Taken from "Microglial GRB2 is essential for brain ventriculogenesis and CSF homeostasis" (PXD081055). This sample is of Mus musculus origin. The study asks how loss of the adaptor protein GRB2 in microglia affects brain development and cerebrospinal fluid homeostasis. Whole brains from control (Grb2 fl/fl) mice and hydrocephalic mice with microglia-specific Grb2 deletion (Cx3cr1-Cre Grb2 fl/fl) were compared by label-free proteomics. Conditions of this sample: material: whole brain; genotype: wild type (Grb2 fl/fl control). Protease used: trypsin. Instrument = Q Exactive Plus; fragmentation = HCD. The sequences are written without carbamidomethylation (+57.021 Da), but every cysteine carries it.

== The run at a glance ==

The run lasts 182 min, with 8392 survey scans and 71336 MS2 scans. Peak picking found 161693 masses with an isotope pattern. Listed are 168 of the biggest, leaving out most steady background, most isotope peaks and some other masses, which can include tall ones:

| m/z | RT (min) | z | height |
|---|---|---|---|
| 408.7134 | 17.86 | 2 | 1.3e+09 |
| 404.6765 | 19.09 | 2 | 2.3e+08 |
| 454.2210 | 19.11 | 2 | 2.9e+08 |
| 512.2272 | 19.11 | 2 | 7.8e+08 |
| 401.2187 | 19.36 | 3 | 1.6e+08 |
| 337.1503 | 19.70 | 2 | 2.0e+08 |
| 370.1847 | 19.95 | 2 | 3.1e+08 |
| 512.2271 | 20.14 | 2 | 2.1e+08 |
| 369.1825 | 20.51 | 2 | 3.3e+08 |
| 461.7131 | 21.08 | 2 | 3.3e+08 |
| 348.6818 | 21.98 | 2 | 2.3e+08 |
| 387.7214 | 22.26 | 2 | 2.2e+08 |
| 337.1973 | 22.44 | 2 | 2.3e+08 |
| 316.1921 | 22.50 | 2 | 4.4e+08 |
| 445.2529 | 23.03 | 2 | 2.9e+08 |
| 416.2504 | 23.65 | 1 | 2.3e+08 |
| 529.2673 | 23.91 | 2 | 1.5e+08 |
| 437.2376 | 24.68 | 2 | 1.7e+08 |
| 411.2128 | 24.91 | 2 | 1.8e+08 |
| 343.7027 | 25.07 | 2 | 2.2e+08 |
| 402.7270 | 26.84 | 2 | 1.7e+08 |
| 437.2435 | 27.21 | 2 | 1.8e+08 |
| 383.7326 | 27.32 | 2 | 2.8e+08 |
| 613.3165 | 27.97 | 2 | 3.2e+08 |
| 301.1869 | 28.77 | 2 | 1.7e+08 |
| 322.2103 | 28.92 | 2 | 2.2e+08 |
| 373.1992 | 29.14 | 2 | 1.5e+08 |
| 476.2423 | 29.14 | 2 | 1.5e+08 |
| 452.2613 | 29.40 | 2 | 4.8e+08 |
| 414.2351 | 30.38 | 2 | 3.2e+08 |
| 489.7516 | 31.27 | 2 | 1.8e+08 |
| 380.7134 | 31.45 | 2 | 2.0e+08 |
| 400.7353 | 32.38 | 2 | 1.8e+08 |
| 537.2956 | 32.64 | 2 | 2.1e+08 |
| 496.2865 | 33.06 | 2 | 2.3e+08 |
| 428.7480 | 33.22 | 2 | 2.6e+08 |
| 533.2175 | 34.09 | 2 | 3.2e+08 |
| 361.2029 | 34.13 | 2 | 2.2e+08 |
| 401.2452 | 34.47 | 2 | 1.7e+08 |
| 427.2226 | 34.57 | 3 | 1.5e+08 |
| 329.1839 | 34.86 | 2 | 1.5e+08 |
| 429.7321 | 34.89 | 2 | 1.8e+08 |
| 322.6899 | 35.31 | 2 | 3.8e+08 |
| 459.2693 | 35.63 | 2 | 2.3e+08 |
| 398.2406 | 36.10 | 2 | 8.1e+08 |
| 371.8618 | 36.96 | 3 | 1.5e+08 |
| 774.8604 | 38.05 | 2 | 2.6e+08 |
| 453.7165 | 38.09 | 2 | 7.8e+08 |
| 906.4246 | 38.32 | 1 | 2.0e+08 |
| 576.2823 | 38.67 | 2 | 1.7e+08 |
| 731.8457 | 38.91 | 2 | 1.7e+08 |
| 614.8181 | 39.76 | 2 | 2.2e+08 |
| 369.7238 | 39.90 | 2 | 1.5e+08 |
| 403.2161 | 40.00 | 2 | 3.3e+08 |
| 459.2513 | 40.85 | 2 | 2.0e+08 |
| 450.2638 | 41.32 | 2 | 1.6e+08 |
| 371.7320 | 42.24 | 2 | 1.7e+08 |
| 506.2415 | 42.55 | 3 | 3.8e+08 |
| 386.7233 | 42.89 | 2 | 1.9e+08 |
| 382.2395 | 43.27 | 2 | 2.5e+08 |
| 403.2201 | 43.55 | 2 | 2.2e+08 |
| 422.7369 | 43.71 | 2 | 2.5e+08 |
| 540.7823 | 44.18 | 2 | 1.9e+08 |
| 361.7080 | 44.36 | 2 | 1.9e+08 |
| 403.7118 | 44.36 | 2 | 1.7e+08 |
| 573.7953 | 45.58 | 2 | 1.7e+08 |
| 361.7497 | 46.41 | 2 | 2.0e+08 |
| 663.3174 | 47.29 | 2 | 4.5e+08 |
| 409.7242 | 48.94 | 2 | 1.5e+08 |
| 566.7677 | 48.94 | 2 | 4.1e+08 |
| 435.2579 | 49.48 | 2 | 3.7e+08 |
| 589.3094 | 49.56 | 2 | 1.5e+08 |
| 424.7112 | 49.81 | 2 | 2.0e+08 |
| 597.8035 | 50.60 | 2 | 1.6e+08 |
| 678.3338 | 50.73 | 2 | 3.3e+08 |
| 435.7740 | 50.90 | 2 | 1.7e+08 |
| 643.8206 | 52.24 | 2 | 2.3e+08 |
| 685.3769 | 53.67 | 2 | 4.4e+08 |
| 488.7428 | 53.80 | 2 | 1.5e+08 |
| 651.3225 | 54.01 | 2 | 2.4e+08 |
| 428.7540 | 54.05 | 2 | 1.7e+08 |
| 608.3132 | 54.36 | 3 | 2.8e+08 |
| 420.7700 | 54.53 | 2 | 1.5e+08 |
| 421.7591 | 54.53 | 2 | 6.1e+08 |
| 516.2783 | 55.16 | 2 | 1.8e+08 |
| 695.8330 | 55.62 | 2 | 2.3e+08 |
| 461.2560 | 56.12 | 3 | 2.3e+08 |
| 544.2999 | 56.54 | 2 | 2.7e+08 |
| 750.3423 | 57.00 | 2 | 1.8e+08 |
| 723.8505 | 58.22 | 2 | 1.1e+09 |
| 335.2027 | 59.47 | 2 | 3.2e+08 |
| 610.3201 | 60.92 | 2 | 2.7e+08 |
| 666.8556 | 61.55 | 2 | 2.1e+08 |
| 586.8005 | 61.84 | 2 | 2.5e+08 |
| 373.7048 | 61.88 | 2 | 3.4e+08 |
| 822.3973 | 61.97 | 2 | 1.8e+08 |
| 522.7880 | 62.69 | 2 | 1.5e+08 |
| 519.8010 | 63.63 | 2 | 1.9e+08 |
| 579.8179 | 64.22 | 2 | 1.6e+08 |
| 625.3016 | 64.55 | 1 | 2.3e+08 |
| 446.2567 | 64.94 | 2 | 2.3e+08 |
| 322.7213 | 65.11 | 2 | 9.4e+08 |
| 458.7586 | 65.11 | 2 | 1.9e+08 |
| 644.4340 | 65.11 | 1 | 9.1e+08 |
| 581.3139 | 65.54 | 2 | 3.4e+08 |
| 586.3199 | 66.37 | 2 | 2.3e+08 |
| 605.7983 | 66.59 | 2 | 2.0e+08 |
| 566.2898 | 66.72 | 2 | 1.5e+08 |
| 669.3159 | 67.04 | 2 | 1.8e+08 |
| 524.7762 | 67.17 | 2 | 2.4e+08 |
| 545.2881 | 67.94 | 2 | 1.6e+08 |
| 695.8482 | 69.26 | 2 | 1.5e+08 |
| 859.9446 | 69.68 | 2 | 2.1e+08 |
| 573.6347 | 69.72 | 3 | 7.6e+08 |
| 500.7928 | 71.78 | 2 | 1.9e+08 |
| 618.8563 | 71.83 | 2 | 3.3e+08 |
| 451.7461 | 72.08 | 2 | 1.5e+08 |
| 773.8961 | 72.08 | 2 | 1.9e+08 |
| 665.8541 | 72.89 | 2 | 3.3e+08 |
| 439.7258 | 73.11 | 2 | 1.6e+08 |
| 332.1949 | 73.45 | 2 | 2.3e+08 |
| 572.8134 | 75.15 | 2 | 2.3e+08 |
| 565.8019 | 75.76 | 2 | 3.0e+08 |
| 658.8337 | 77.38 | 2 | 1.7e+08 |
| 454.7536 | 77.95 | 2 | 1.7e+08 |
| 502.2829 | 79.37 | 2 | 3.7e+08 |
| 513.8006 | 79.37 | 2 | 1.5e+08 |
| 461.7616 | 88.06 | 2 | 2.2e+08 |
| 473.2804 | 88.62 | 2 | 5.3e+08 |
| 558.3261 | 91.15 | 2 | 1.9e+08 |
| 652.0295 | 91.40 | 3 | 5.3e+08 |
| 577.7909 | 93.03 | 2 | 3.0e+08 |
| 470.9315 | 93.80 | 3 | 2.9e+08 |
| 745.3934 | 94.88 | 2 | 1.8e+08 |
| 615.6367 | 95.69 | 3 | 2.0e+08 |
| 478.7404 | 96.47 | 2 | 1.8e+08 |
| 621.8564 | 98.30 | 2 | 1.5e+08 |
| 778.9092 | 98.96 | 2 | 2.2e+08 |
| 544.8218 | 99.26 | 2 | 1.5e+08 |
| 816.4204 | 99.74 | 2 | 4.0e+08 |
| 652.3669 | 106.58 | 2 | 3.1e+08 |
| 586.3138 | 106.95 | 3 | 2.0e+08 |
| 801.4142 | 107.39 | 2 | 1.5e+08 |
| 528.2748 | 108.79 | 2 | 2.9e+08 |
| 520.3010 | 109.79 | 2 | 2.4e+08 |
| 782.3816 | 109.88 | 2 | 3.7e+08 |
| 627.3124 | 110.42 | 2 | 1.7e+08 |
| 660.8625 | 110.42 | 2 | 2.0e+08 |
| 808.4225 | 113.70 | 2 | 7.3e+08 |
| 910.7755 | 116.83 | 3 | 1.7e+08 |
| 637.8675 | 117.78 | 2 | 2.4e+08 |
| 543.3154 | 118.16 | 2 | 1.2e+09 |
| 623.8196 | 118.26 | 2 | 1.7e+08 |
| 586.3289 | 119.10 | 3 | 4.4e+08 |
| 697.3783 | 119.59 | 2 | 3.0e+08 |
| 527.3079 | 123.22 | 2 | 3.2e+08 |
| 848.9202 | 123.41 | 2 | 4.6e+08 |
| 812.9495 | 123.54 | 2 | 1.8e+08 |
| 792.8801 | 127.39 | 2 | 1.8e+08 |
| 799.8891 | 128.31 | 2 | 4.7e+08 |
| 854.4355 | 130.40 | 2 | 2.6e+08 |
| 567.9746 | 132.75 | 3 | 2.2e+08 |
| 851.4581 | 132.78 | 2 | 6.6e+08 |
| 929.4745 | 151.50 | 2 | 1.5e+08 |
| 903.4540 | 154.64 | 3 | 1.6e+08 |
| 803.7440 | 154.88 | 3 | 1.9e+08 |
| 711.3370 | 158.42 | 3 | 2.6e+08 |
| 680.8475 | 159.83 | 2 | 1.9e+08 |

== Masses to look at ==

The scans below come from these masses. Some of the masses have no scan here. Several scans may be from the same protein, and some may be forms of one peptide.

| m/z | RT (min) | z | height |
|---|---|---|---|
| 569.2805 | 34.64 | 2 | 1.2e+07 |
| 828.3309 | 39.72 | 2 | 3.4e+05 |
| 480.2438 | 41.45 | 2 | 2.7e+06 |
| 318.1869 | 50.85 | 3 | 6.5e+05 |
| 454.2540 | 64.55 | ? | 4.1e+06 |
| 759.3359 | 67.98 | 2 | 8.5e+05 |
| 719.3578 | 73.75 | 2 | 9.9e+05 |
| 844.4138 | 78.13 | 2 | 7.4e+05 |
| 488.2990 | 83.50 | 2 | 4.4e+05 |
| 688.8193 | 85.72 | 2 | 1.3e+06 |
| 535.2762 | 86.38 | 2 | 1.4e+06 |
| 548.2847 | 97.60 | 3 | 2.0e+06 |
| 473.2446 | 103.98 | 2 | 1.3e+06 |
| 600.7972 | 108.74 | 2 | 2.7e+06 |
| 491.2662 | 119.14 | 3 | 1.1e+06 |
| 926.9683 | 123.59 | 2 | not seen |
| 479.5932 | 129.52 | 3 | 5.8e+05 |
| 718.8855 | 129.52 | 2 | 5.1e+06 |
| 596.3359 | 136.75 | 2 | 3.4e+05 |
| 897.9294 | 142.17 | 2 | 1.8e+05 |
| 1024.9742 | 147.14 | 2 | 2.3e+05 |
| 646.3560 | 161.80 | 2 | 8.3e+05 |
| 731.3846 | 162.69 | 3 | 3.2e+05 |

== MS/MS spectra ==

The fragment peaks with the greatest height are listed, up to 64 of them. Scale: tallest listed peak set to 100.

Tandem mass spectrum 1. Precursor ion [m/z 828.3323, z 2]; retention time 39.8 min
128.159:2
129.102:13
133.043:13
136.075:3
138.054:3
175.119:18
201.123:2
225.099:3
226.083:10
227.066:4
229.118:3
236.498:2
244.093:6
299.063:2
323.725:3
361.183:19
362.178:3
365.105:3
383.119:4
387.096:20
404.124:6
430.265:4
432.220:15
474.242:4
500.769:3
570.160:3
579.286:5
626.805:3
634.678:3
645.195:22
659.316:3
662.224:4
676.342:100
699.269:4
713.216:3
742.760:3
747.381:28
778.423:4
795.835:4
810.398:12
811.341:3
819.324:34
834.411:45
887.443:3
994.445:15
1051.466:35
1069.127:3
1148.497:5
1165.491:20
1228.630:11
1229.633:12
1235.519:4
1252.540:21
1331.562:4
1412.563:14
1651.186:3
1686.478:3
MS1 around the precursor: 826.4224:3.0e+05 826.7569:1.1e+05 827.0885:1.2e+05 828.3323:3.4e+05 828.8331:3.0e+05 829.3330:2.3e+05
Assigned peaks:
- y1+ +R, 175.119
- y3+ +GE, 361.183
- y4+ +A, 432.220
- y5+ +F, 579.286
- y6+ +P, 676.342
- y7+ +A, 747.381
- y8+ +S, 834.411
- y9+ +C, 994.445
- y10+ +G, 1051.466
- y12+ +SN, 1252.540
- y13+ +C, 1412.563
- b2+ +QD, 244.093
- b3+ +C, 404.124
- b6+ +SNG, 662.224
- y6-NH3+, 659.316
- y12-NH3+, 1235.519
- b2-H2O+, 226.083
- b2-NH3+, 227.066
- b3-NH3+, 387.096
- b6-NH3+, 645.195
- precursor-H2O++, 819.324
- Imm-C(cam), 133.043
Candidate sequences:
1. QDCSNGCSAPFAGER - 0.99

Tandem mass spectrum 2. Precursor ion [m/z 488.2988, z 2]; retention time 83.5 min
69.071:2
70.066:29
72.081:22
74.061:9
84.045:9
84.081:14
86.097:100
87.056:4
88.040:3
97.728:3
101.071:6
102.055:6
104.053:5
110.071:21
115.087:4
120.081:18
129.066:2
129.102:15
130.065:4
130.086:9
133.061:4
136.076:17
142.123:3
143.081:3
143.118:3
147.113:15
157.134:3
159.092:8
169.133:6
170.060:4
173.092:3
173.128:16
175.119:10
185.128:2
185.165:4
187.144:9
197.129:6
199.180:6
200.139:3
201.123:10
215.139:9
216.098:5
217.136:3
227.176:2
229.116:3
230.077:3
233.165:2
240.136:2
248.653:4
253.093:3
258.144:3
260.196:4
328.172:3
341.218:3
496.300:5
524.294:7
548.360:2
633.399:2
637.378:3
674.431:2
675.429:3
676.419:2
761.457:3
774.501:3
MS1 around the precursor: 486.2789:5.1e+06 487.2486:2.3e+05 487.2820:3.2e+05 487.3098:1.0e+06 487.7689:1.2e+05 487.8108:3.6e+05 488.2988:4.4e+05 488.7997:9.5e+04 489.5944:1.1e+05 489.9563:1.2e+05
Assigned peaks:
- y1+ +K, 147.113
- y2+ +L, 260.196
- y5+ +IM(+15.99)L, 633.399
- y6+ +Q, 761.457
- b2+ +LT, 215.139
- y1-H2O+, 129.102
- y1-NH3+, 130.086
- b2-H2O+, 197.129
- a2+, 187.144
- Imm-T, 74.061
- Imm-Q-NH3, 84.045
- Imm-K-NH3, 84.081
- Imm-L/I, 86.097
- Imm-Q, 101.071
- Imm-M, 104.053
Candidate sequences:
1. LTQIM(+15.99)LLK - 0.99

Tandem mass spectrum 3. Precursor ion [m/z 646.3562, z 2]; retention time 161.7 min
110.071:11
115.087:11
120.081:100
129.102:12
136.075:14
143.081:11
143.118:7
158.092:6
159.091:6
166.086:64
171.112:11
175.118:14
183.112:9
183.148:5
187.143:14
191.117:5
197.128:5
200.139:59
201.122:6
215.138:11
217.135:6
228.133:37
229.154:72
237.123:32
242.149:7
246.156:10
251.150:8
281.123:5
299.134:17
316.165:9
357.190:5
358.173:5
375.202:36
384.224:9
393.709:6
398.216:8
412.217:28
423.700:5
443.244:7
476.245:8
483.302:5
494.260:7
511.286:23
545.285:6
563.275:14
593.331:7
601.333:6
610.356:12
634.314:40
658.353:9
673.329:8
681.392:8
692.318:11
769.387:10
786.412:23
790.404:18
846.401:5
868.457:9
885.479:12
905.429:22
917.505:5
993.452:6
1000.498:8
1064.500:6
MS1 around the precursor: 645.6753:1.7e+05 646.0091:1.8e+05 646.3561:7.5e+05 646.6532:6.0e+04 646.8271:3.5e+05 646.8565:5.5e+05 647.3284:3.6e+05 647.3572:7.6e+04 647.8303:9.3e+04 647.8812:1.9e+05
Assigned peaks:
- y1+ +F, 166.086
- y2+ +A, 237.123
- y9+, 917.505
- b2+ +NL, 228.133
- b3+ +F, 375.202
- b6+ +PSN, 673.329
- b7+ +L, 786.412
- b8+ +V, 885.479
- b3-H2O+, 357.190
- b3-NH3+, 358.173
- b7-NH3+, 769.387
- b8-NH3+, 868.457
- a2+, 200.139
- internal AA-CO, 115.087
- internal AA, 143.081
- internal VA-CO, 143.118
- internal VA, 171.112
- internal VAA, 242.149
- internal PSN-H2O, 281.123
- internal PSN, 299.134
- internal PSNL, 412.217
- internal PSNLV, 511.286
- internal PSNLVV, 610.356
- Imm-F, 120.081
Candidate sequences:
1. NLFPSNLVVAAF - 0.99

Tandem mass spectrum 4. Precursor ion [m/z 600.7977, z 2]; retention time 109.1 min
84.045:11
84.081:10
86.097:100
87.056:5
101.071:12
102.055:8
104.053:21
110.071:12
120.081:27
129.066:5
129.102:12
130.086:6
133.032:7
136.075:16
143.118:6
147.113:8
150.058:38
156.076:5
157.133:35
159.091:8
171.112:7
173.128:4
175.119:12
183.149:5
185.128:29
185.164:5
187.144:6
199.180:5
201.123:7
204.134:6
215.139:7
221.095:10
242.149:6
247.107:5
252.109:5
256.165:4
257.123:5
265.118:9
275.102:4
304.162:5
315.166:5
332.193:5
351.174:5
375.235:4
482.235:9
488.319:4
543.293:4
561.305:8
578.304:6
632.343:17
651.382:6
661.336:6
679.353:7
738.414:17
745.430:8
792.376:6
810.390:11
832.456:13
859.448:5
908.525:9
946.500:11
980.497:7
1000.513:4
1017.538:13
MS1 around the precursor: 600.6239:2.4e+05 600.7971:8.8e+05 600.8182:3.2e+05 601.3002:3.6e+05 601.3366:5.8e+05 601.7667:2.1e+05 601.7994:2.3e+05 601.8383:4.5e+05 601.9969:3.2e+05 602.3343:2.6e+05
Assigned peaks:
- y1+ +M, 150.058
- y2+ +A, 221.095
- b3+ +GGH, 252.109
- b4+ +V, 351.174
- b6+ +NL, 578.304
- b7+ +T, 679.353
- b8+ +M, 810.390
- b10+ +LG, 980.497
- b7-H2O+, 661.336
- b8-H2O+, 792.376
- b10-NH3++, 482.235
- a2+, 87.056
- internal LGA, 242.149
- Imm-L/I, 86.097
- Imm-M, 104.053
- Imm-H, 110.071
Candidate sequences:
1. GGHVNLTMLGAM - 0.99

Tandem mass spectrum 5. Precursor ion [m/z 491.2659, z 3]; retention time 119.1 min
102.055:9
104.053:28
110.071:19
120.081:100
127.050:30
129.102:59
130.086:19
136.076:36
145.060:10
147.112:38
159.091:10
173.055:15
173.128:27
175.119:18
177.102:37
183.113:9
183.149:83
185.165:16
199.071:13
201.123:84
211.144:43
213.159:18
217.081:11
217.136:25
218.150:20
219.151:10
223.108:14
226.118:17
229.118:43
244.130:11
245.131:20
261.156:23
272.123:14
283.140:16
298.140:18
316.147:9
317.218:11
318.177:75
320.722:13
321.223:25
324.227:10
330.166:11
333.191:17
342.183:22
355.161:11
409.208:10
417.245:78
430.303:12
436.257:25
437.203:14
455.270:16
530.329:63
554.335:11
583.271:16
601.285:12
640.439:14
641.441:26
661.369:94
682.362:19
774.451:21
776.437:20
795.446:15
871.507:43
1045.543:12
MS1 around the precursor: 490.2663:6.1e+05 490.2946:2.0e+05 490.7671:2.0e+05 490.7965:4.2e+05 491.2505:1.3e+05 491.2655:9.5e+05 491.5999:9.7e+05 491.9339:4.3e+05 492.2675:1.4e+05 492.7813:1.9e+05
Assigned peaks:
- y1+ +K, 147.112
- y2+ +N, 261.156
- y3+ +G, 318.177
- y4+ +V, 417.245
- y5+ +L, 530.329
- y6+ +M, 661.369
- y7+ +I, 774.451
- y8+ +P, 871.507
- y8++, 436.257
- b2+ +GS, 145.060
- b3+ +V, 244.130
- b6+ +EDI, 601.285
- y1-H2O+, 129.102
- y1-NH3+, 130.086
- b2-H2O+, 127.050
- b3-H2O+, 226.118
- b4-H2O+, 355.161
- b6-H2O+, 583.271
- internal IPI, 324.227
- internal PIM, 342.183
- internal IPIM, 455.270
- internal PIMLV, 554.335
- Imm-E, 102.055
- Imm-M, 104.053
Candidate sequences:
1. GSVEDIPIMLVGNK - 0.65
2. GDVESIPIMLVGNK - 0.35
Another sequence also explains some of the peaks.

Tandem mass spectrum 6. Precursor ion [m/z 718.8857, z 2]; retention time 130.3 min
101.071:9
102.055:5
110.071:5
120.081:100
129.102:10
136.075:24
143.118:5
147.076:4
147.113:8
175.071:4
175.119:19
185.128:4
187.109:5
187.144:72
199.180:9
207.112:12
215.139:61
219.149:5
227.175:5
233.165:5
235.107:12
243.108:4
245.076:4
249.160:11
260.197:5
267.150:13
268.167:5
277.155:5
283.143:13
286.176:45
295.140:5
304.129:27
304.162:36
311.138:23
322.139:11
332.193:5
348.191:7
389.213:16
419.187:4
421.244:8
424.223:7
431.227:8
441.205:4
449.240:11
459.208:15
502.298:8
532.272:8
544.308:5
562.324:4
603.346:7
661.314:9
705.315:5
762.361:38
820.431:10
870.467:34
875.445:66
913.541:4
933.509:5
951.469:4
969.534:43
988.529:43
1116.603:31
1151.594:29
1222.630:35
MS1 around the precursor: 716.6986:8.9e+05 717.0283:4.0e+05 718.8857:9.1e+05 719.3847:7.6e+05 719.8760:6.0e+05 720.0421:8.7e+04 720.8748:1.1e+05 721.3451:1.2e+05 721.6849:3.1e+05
Assigned peaks:
- y1+ +R, 175.119
- y2+ +E, 304.162
- y3+ +D, 419.187
- y4+ +L, 532.272
- y5+ +E, 661.314
- y6+ +T, 762.361
- y7+ +I, 875.445
- y8+ +I, 988.529
- y9+ +Y, 1151.594
- y10+ +A, 1222.630
- b2+ +TL, 215.139
- b3+ +A, 286.176
- b4+ +Y, 449.240
- b5+ +I, 562.324
- b3-H2O+, 268.167
- b4-H2O+, 431.227
- b5-H2O+, 544.308
- a2+, 187.144
- a4+, 421.244
- internal LA, 185.128
- internal II-CO, 199.180
- internal AY-CO, 207.112
- internal II, 227.175
- internal AY, 235.107
- internal DE, 245.076
- internal YI-CO, 249.160
- internal YI, 277.155
- internal LAY, 348.191
- internal TELD, 459.208
- Imm-E, 102.055
- Imm-Y, 136.075
Candidate sequences:
1. TLAYIITELDER - 0.99

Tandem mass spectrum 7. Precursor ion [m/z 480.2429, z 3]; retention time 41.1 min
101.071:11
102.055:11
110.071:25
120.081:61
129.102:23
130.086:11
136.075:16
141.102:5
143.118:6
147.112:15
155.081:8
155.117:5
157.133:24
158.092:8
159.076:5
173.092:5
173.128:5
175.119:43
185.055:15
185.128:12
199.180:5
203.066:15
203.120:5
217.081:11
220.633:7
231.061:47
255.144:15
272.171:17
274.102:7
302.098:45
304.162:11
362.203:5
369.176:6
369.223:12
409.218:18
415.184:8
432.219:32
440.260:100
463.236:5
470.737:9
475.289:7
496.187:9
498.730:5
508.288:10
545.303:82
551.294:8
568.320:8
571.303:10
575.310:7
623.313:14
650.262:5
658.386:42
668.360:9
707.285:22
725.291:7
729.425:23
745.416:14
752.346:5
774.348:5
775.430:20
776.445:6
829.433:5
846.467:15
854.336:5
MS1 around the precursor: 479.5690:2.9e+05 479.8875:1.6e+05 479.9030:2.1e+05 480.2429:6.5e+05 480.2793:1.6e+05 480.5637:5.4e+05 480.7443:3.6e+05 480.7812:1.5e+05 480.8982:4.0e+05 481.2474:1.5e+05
Assigned peaks:
- y1+ +R, 175.119
- y2+ +P, 272.171
- y4+ +PA, 440.260
- y4++, 220.633
- y6+ +AG, 568.320
- y1-NH3+, 158.092
- y2-NH3+, 255.144
- y6-NH3+, 551.294
- Imm-E, 102.055
Candidate sequences:
1. LDWAEGPTAGPAPR picked at isotope +1 - 0.70
2. MAPPLPSSSMAPPR - 0.15
Another sequence also explains some of the peaks.

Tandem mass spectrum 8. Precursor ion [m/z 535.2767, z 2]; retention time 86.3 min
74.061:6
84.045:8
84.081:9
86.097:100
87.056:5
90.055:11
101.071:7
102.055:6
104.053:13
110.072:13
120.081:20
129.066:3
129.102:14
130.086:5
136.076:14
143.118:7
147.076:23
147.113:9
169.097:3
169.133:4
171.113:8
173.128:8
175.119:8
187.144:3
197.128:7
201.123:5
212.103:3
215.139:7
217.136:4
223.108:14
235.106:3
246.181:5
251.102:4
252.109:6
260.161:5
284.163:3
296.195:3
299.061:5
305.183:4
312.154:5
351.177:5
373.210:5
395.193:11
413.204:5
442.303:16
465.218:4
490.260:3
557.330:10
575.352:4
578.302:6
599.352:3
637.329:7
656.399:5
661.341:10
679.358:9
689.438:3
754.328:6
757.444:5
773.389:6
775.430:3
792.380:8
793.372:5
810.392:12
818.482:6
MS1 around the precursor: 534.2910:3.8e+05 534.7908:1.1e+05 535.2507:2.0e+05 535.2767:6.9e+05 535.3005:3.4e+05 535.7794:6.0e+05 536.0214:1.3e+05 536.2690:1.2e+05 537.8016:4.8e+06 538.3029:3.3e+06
Against scan 4, this peptide measures about 131.04 Da lighter. The peaks in common include that scan's b3+, b4+, b6+, b7+ and b8+. Shifted by that mass: scan 4's y2+ to 90.055 (y1+ here).
Assigned peaks:
- y1+ +A, 90.055
- y2+ +G, 147.076
- y3+ +L, 260.161
- b3+ +GGH, 252.109
- b4+ +V, 351.177
- b5+ +N, 465.218
- b6+ +L, 578.302
- b7+ +T, 679.358
- b8+ +M, 810.392
- y2-H2O+, 129.066
- b7-H2O+, 661.341
- b8-H2O+, 792.380
- b8-NH3+, 793.372
- a2+, 87.056
- internal LG-CO, 143.118
- internal LG, 171.113
- internal LT-CO, 187.144
- internal LT-H2O, 197.128
- internal LT, 215.139
- Imm-T, 74.061
- Imm-L/I, 86.097
- Imm-M, 104.053
- Imm-H, 110.072
Candidate sequences:
1. GGHVNLTMLGA - 0.99

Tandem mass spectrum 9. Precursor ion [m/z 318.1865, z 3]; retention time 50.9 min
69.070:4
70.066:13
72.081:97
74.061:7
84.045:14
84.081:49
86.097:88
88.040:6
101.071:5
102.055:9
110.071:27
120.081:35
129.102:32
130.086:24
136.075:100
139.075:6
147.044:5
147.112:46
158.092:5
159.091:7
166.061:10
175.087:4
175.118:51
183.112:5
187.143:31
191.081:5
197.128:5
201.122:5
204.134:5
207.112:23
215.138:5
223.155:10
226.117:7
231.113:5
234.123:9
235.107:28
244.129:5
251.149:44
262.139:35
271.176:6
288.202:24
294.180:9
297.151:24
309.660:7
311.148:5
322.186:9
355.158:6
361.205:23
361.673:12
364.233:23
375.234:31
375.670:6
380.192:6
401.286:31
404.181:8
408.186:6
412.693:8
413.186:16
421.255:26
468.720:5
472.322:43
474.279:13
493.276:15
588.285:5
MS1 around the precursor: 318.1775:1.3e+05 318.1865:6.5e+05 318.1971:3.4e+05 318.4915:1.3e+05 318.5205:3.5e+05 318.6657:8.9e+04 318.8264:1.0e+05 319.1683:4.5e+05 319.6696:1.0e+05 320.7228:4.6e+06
Assigned peaks:
- y1+ +K, 147.112
- y1++, 74.061
- y2+ +D, 262.139
- y3+ +V, 361.205
- b2+ +IH, 251.149
- b3+ +L, 364.233
- b4+ +E, 493.276
- y1-H2O+, 129.102
- y1-NH3+, 130.086
- y2-H2O+, 244.129
- a2+, 223.155
- internal HLE, 380.192
- Imm-V, 72.081
- Imm-E-H2O, 84.045
- Imm-K-NH3, 84.081
- Imm-L/I, 86.097
- Imm-D, 88.040
- Imm-E, 102.055
- Imm-H, 110.071
Candidate sequences:
1. IHLEVVDK - 0.99

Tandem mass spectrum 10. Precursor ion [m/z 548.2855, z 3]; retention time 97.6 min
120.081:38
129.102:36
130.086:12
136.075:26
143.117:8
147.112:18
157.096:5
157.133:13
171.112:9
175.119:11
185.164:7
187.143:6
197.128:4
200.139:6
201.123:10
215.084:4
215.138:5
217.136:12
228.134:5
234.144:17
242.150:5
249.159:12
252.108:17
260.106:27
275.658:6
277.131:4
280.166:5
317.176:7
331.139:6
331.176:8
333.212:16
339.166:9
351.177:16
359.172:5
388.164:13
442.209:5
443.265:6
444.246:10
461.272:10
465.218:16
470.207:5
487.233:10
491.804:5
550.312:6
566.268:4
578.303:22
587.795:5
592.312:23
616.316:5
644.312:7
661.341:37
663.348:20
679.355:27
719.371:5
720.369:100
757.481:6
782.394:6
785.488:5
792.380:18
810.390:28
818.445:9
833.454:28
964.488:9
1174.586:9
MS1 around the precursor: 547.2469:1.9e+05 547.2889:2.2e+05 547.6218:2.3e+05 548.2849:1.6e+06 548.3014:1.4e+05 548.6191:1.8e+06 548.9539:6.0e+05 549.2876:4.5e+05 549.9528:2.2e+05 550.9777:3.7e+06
Against scan 4, the neutral mass is about 442.25 Da heavier. Recurring here: scan 4's b3+, b4+, b6+, b7+ and b8+. Moved by the same mass: that scan's y1+ to 592.312 (y5+ here), y2+ to 663.348 (y6+ here).
Assigned peaks:
- y1+ +K, 147.112
- y2+ +S, 234.144
- y3+ +V, 333.212
- y4+ +Q, 461.272
- y5+ +M, 592.312
- y6+ +A, 663.348
- y7+ +G, 720.369
- y8+ +L, 833.454
- y9+ +M, 964.488
- b3+ +GGH, 252.108
- b4+ +V, 351.177
- b5+ +N, 465.218
- b6+ +L, 578.303
- b7+ +T, 679.355
- b8+ +M, 810.390
- y1-H2O+, 129.102
- y1-NH3+, 130.086
- y4-H2O+, 443.265
- y4-NH3+, 444.246
- b7-H2O+, 661.341
- b7-H2O++, 331.176
- b8-H2O+, 792.380
- a6+, 550.312
- a8+, 782.394
- internal LG-CO, 143.117
- internal LG, 171.112
- internal LT-CO, 187.143
- internal LT-H2O, 197.128
- internal NL-CO, 200.139
- internal LT, 215.138
- internal NL, 228.134
- internal LGA, 242.150
- internal MQ, 260.106
- internal MQV, 359.172
- internal GAMQ, 388.164
Candidate sequences:
1. GGHVNLTMLGAMQVSK - 0.99

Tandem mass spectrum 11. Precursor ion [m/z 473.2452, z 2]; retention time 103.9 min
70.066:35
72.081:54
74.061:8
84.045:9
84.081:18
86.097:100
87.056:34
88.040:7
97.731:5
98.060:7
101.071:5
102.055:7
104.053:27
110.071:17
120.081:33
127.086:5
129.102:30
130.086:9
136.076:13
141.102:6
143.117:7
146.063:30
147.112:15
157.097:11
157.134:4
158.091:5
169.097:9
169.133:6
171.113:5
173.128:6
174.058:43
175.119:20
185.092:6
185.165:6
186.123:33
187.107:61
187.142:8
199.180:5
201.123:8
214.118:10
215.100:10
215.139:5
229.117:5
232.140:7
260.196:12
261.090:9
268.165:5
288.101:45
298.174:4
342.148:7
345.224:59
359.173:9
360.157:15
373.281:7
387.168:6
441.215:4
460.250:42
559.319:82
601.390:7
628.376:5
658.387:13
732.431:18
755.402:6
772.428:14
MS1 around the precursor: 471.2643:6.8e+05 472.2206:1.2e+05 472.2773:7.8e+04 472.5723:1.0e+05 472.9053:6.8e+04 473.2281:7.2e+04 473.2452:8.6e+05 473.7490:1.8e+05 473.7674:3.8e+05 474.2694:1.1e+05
Assigned peaks:
- y1+ +R, 175.119
- y2+ +G, 232.140
- y3+ +L, 345.224
- y4+ +D, 460.250
- y5+ +V, 559.319
- y6+ +V, 658.387
- y7+ +N, 772.428
- b1+ +(+42.01)-M, 174.058
- b2+ +N, 288.101
- b3+ +V, 387.168
- y1-NH3+, 158.091
- y7-NH3+, 755.402
- a1+, 146.063
- a3+, 359.173
- internal LG-CO, 143.117
- internal LG, 171.113
- internal NV-CO, 186.123
- internal DL-CO, 201.123
- internal NV, 214.118
- internal DL, 229.117
- Imm-V, 72.081
- Imm-L/I, 86.097
- Imm-N, 87.056
- Imm-D, 88.040
- Imm-M, 104.053
Candidate sequences:
1. (+42.01)-MNVVDLGR - 0.99

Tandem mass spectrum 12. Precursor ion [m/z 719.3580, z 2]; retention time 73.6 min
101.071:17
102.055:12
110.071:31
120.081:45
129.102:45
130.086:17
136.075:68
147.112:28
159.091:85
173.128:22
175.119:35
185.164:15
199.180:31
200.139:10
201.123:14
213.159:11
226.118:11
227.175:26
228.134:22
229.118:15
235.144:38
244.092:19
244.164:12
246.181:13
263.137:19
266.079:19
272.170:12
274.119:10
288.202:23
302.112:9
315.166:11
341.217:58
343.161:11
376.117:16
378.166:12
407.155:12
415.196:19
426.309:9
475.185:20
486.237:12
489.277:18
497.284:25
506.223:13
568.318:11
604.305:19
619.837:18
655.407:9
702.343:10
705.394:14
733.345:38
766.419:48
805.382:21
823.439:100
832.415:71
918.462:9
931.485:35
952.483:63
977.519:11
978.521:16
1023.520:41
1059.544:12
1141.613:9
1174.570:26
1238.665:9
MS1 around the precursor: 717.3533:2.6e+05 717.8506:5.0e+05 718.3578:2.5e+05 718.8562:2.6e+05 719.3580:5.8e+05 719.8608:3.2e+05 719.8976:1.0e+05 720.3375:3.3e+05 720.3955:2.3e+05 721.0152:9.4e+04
Assigned peaks:
- y1+ +R, 175.119
- y2+ +P, 272.170
- y5+ +GPA, 497.284
- y6+ +A, 568.318
- y8+ +PT, 766.419
- y9+ +G, 823.439
- y10+ +E, 952.483
- y11+ +A, 1023.520
- b2+ +LD, 229.118
- b3+ +W, 415.196
- b4+ +A, 486.237
- a2+, 201.123
- internal AGP, 226.118
- Imm-E, 102.055
- Imm-W, 159.091
Candidate sequences:
1. LDWAEGPTAGPAPR - 0.99

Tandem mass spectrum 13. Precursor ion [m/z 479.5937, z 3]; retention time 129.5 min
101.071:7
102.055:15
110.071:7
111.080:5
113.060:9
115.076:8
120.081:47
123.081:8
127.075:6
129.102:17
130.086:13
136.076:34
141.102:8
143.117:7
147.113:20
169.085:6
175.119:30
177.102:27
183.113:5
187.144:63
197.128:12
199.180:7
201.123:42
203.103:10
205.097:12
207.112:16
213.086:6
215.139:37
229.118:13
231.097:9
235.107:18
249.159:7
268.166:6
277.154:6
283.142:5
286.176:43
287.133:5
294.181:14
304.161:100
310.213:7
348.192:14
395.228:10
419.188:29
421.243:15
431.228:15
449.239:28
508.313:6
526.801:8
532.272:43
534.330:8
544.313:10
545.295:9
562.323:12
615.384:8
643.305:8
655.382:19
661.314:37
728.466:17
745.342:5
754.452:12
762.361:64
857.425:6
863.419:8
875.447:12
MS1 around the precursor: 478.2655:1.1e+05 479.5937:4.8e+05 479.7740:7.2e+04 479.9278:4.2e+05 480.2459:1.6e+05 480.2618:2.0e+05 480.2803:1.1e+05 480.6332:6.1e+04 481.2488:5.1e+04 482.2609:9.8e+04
Same neutral mass as scan 6, at another charge. Shared peaks include scan 6's b5+, y1+, y2+, y3+, y4+, y5+, y6+ and y7+.
Assigned peaks:
- y1+ +R, 175.119
- y2+ +E, 304.161
- y3+ +D, 419.188
- y4+ +L, 532.272
- y5+ +E, 661.314
- y6+ +T, 762.361
- y7+ +I, 875.447
- b2+ +TL, 215.139
- b3+ +A, 286.176
- b4+ +Y, 449.239
- b5+ +I, 562.323
- y2-NH3+, 287.133
- y5-H2O+, 643.305
- y6-NH3+, 745.342
- b2-H2O+, 197.128
- b3-H2O+, 268.166
- b4-H2O+, 431.228
- b5-H2O+, 544.313
- a2+, 187.144
- a4+, 421.243
- a5+, 534.330
- internal LD-CO, 201.123
- internal TE-CO, 203.103
- internal AY-CO, 207.112
- internal TE-H2O, 213.086
- internal LD, 229.118
- internal TE, 231.097
- internal AY, 235.107
- internal YI-CO, 249.159
- internal YI, 277.154
- internal LAY, 348.192
- Imm-E, 102.055
- Imm-Y, 136.076
Candidate sequences:
1. TLAYIITELDER - 0.99

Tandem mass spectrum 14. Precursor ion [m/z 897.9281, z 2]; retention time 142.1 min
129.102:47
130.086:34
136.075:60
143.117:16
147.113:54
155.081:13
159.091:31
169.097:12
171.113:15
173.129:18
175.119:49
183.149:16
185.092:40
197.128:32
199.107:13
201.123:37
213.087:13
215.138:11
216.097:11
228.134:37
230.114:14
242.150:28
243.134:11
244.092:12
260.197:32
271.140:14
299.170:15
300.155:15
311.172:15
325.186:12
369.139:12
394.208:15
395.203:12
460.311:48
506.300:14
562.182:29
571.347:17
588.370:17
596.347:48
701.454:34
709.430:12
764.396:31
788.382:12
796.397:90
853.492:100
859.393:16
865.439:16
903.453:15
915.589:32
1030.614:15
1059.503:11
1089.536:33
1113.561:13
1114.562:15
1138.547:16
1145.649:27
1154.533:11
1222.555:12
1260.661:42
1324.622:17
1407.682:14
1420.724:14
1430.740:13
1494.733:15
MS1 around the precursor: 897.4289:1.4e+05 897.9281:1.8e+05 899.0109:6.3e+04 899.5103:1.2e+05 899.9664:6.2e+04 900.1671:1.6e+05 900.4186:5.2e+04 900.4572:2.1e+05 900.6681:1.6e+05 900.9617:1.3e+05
Assigned peaks:
- y1+ +K, 147.113
- y2+ +L, 260.197
- y4+ +SL, 460.311
- y5+ +Q, 588.370
- y6+ +L, 701.454
- y8+ +TL, 915.589
- y9+ +D, 1030.614
- y10+ +D, 1145.649
- y11+ +D, 1260.661
- y13+ +SM(+15.99), 1494.733
- y14++ +P, 796.397
- y1-H2O+, 129.102
- y1-NH3+, 130.086
- y5-NH3+, 571.347
- y13-CH4SO+, 1430.740
- y14-CH4SO++, 764.396
- b4-H2O+, 369.139
- internal PSM(+15.99)DD, 562.182
Candidate sequences:
1. DSPSM(+15.99)DDDTLLQSLLK picked at isotope +1 - 0.99

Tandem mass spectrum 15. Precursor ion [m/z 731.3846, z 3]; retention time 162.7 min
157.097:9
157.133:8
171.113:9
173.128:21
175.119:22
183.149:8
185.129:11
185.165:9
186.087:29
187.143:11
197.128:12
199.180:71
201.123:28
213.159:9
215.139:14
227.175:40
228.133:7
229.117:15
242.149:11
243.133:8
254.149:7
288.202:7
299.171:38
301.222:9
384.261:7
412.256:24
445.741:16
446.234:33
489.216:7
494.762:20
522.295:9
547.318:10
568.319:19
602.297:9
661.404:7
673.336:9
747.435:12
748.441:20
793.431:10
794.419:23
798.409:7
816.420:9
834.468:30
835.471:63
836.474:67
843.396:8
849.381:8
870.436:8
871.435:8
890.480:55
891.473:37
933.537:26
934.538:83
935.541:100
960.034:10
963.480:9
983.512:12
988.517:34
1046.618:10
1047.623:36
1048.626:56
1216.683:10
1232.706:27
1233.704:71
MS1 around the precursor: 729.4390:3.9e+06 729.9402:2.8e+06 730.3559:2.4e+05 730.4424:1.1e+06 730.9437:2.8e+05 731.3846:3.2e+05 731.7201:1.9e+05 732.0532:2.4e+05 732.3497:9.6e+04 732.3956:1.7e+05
Assigned peaks:
- y1+ +R, 175.119
- y6+, 568.319
- y8+ +PE, 794.419
- y9+ +P, 891.473
- y9++, 446.234
- y10+ +P, 988.517
- y10++, 494.762
- y18++, 983.512
- b7+, 816.420
- b8+ +F, 963.480
- b5-H2O+, 522.295
- b7-H2O+, 798.409
Candidate sequences:
1. EPSLLEFFLQPPPEPGAAPR - 0.90

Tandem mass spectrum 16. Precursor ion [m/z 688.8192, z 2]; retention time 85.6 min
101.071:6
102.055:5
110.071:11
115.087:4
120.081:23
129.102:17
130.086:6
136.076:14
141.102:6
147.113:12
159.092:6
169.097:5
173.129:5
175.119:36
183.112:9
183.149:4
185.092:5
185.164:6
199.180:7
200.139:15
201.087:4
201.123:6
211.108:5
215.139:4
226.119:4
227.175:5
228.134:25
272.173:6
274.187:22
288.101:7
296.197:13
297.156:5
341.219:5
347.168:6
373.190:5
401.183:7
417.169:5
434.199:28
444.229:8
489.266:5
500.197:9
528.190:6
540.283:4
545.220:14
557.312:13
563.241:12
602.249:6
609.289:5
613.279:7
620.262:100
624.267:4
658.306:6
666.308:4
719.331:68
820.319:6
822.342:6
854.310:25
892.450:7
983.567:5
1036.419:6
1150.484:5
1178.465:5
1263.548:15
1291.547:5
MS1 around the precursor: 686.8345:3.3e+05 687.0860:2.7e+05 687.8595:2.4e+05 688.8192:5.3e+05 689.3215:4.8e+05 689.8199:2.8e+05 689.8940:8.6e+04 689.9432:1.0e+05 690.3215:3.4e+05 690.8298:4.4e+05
Assigned peaks:
- y1+ +R, 175.119
- b4+, 417.169
- b5+ +Q, 545.220
- b6+ +G, 602.249
- y5-H2O+, 658.306
- b5-NH3+, 528.190
- Imm-Q, 101.071
- Imm-E, 102.055
Candidate sequences:
1. TAEDQGVDEKER - 0.90

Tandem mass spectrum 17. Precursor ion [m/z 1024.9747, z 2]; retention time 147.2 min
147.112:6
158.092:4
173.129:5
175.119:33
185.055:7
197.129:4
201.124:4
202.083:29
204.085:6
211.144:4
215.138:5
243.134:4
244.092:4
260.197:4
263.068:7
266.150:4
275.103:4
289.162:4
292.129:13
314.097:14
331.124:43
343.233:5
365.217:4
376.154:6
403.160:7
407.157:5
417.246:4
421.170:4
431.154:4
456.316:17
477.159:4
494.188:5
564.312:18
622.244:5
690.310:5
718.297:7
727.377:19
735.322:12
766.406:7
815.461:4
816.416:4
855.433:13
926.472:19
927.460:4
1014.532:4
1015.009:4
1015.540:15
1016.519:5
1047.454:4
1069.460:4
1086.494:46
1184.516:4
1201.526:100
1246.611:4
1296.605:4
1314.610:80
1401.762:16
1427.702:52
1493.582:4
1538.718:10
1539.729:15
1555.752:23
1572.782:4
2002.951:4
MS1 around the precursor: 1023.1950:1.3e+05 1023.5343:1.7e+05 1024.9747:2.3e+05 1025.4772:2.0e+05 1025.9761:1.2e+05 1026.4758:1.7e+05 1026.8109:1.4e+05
Assigned peaks:
- y1+ +R, 175.119
- y3+ +LE, 417.246
- y4+ +F, 564.312
- y5+ +Y, 727.377
- y6+ +Q, 855.433
- y7+ +A, 926.472
- y8+ +C, 1086.494
- y9+ +D, 1201.526
- y10+ +I, 1314.610
- y11+ +L, 1427.702
- y12+ +Q, 1555.752
- b2+ +SN, 202.083
- b3+ +E, 331.124
- b4+ +Y, 494.188
- b5+ +Q, 622.244
- b6+ +L, 735.322
- y1-NH3+, 158.092
- y10-H2O+, 1296.605
- y12-NH3+, 1538.718
- b2-NH3+, 185.055
- b3-NH3+, 314.097
- b4-NH3+, 477.159
- b6-NH3+, 718.297
- internal LE-CO, 215.138
- internal LE, 243.134
- internal NE, 244.092
- internal YQ, 292.129
- internal EYQ-H2O, 403.160
- internal NEY, 407.157
- internal EYQ, 421.170
- y12-NH3+ 13C, 1539.729
Candidate sequences:
1. SNEYQLIDCAQYFLER - 0.99

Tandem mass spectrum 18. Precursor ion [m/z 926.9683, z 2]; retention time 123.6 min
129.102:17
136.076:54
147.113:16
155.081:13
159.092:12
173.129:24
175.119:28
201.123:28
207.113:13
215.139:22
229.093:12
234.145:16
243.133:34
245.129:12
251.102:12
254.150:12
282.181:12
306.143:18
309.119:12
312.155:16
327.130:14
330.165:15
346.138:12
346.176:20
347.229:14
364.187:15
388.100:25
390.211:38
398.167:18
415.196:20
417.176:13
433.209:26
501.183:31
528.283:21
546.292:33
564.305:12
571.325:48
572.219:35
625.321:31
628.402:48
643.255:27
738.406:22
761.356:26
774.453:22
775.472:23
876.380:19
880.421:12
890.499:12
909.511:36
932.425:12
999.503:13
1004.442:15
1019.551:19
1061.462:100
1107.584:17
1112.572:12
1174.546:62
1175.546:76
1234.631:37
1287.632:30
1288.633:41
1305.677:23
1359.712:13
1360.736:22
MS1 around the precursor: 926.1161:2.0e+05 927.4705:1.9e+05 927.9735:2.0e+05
Assigned peaks:
- y1+ +K, 147.113
- y2+ +S, 234.145
- y3+ +L, 347.229
- y6+ +PAL, 628.402
- y7+ +F, 775.472
- y8+ +D, 890.499
- y11+ +SQE, 1234.631
- y12+ +A, 1305.677
- b2+ +IE, 243.133
- b3+ +S, 330.165
- y1-H2O+, 129.102
- y12-NH3+, 1288.633
- b3-H2O+, 312.155
- a2+, 215.139
- internal PAL, 282.181
- internal SFA, 306.143
Candidate sequences:
1. IESFAASQEDFPALLSK - 0.99

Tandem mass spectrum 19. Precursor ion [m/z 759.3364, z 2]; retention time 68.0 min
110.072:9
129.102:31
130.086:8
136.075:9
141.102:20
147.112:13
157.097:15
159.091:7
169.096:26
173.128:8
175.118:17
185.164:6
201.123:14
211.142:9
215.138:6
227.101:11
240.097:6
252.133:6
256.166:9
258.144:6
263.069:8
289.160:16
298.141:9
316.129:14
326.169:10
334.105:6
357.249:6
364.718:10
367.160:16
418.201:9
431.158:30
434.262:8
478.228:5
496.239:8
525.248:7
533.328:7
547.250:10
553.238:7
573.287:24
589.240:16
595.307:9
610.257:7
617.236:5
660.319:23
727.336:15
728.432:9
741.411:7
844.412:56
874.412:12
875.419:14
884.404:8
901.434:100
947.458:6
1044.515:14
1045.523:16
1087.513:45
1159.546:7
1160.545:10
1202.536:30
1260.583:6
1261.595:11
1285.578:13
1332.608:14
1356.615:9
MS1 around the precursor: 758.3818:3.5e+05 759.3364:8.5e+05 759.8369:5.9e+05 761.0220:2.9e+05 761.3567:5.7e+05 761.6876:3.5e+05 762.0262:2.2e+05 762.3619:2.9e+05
Assigned peaks:
- y1+ +R, 175.118
- y2+ +N, 289.160
- y3+ +E, 418.201
- y4+ +E, 547.250
- y7+ +PSL, 844.412
- y8+ +G, 901.434
- y9+ +W, 1087.513
- y10+ +D, 1202.536
- b2+ +PA, 169.096
- b3+ +M(+15.99), 316.129
- b4+ +D, 431.158
- b5+ +W, 617.236
- y8-NH3+, 884.404
- y11-CH4SO+, 1285.578
- y12-CH4SO+, 1356.615
- b3-CH4SO+, 252.133
- b4-CH4SO+, 367.160
- b5-CH4SO+, 553.238
- b6-CH4SO+, 610.257
- a2+, 141.102
- a5+, 589.240
- precursor-CH4SO++, 727.336
- internal SL-CO, 173.128
- internal SL, 201.123
- internal M(+15.99)D, 263.069
- internal AM(+15.99)D, 334.105
- Imm-W, 159.091
Candidate sequences:
1. PAM(+15.99)DWGPSLEENR - 0.99

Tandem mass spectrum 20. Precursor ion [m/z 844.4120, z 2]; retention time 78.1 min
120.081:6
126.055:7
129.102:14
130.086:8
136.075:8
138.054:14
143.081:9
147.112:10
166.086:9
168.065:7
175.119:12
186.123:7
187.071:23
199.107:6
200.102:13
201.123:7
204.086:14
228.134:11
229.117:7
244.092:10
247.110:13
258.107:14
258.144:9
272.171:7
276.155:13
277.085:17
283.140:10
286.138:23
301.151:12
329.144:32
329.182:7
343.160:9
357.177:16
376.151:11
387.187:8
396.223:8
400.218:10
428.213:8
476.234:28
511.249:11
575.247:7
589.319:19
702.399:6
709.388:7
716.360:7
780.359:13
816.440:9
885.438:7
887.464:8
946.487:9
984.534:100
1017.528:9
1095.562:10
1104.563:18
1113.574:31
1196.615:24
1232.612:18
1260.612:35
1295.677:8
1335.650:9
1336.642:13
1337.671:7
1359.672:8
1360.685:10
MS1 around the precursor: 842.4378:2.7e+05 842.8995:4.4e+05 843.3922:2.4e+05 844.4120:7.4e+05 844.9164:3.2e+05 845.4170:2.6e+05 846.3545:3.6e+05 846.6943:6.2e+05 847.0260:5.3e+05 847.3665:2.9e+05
Assigned peaks:
- y1+ +K, 147.112
- y2+ +E, 276.155
- y4+ +AE, 476.234
- y5+ +L, 589.319
- y6+ +L, 702.399
- y7+ +N, 816.440
- y9+ +PA, 984.534
- y10+ +E, 1113.574
- y11+ +M(+15.99), 1260.612
- y12+ +V, 1359.672
- b2+ +AA, 143.081
- b3+ +G, 200.102
- b4+ +E, 329.144
- b5+ +V, 428.213
- b6+ +M(+15.99), 575.247
- y1-H2O+, 129.102
- y1-NH3+, 130.086
- y2-H2O+, 258.144
- y3-H2O+, 387.187
- y10-H2O+, 1095.562
- y11-CH4SO+, 1196.615
- y12-CH4SO+, 1295.677
- b6-CH4SO+, 511.249
- a4+, 301.151
- a5+, 400.218
- internal GE, 187.071
- internal EV-CO, 201.123
- internal NL, 228.134
- internal EV, 229.117
- internal VM(+15.99), 247.110
- internal AGE, 258.107
- internal M(+15.99)E, 277.085
- internal PAN, 283.140
- internal GEV, 286.138
- internal AGEV, 357.177
- internal EVM(+15.99), 376.151
- internal PANL, 396.223
- y12+ 13C, 1360.685
Candidate sequences:
1. AAGEVM(+15.99)EPANLLAEEK - 0.99

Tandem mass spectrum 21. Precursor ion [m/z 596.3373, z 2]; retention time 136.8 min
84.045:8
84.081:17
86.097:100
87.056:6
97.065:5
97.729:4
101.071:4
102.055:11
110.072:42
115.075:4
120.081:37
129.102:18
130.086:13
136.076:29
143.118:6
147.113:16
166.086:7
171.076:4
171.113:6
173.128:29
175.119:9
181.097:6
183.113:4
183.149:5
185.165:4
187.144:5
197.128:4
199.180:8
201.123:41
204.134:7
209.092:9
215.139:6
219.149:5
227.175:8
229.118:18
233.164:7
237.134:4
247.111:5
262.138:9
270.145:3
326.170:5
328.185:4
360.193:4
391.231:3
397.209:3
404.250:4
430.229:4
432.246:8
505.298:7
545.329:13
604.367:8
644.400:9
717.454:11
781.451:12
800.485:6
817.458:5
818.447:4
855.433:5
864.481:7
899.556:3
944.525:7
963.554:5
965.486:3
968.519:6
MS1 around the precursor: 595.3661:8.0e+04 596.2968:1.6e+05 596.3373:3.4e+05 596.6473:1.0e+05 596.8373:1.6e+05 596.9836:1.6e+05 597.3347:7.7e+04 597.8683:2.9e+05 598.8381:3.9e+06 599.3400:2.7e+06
Assigned peaks:
- y1+ +K, 147.113
- y2+ +G, 204.134
- y4+ +SL, 404.250
- y5+ +T, 505.298
- y6+ +V, 604.367
- y7+ +L, 717.454
- y8+ +M(+15.99), 864.481
- y9+ +V, 963.554
- b2+ +DI, 229.118
- b3+ +V, 328.185
- y1-H2O+, 129.102
- y1-NH3+, 130.086
- y8-CH4SO+, 800.485
- y9-CH4SO+, 899.556
- a2+, 201.123
- internal IVM(+15.99), 360.193
- Imm-K-NH3, 84.081
- Imm-L/I, 86.097
Candidate sequences:
1. DIVM(+15.99)LVTSLGK - 0.99

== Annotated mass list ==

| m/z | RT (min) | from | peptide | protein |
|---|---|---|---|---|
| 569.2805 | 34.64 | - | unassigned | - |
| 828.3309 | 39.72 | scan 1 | QDCSNGCSAPFAGER | a variant or close relative of Bcat1 |
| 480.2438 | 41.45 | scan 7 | LDWAEGPTAGPAPR picked at isotope +1 (uncertain) | Fhip1b, if the peptide is right |
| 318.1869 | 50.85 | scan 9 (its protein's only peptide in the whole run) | IHLEVVDK | Scn1b (rests on one peptide) |
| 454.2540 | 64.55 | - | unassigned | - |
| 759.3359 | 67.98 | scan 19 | PAM(+15.99)DWGPSLEENR | Slc6a7 |
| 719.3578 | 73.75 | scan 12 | LDWAEGPTAGPAPR | Fhip1b |
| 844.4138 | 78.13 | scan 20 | AAGEVM(+15.99)EPANLLAEEK | Atp6v1d |
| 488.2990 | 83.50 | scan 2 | LTQIM(+15.99)LLK | Efr3b |
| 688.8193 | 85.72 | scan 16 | TAEDQGVDEKER | Gnal |
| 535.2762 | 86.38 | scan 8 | GGHVNLTMLGA | Oxct1 |
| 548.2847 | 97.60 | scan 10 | GGHVNLTMLGAMQVSK | Oxct1 |
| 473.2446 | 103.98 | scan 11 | (+42.01)-MNVVDLGR | Prxl2b |
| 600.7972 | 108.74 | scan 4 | GGHVNLTMLGAM | Oxct1 |
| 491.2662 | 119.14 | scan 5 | GSVEDIPIMLVGNK (uncertain) | Diras1, if the peptide is right |
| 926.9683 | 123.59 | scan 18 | IESFAASQEDFPALLSK | Fhip1b |
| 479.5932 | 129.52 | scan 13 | TLAYIITELDER | Atp6v1d |
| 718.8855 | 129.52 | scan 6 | TLAYIITELDER | Atp6v1d |
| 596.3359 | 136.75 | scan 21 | DIVM(+15.99)LVTSLGK | Slc1a4 |
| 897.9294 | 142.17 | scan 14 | DSPSM(+15.99)DDDTLLQSLLK picked at isotope +1 | Ptprn2 |
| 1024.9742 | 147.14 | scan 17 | SNEYQLIDCAQYFLER | Gnal |
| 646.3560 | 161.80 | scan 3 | NLFPSNLVVAAF | Slc1a4 |
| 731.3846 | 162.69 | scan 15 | EPSLLEFFLQPPPEPGAAPR | Fhip1b |

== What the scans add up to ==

- Scans 3 and 21: 2 peptides of Neutral amino acid transporter A (Slc1a4, O35874). These scans cover residues 177-188 and 286-296 of its 532 residues.
- Scans 4, 8 and 10: 3 peptides of Succinyl-CoA:3-ketoacid coenzyme A transferase 1, mitochondrial (Oxct1, Q9D0K2). These scans cover residues 391-406 of its 520 residues.
- Scans 6, 13 and 20: 2 peptides of V-type proton ATPase subunit D (Atp6v1d, P57746). These scans cover residues 183-194 and 225-240 of its 247 residues.
- Scans 12, 15 and 18: 3 peptides of FHF complex subunit HOOK-interacting protein 1B (Fhip1b, Q3U2I3). These scans cover residues 190-209, 811-827 and 838-851 of its 975 residues. Scan 7 may belong here too.
- Scans 16 and 17: 2 peptides of Guanine nucleotide-binding protein G(olf) subunit alpha (Gnal, Q8CGK7). These scans cover residues 10-21 and 153-168 of its 381 residues.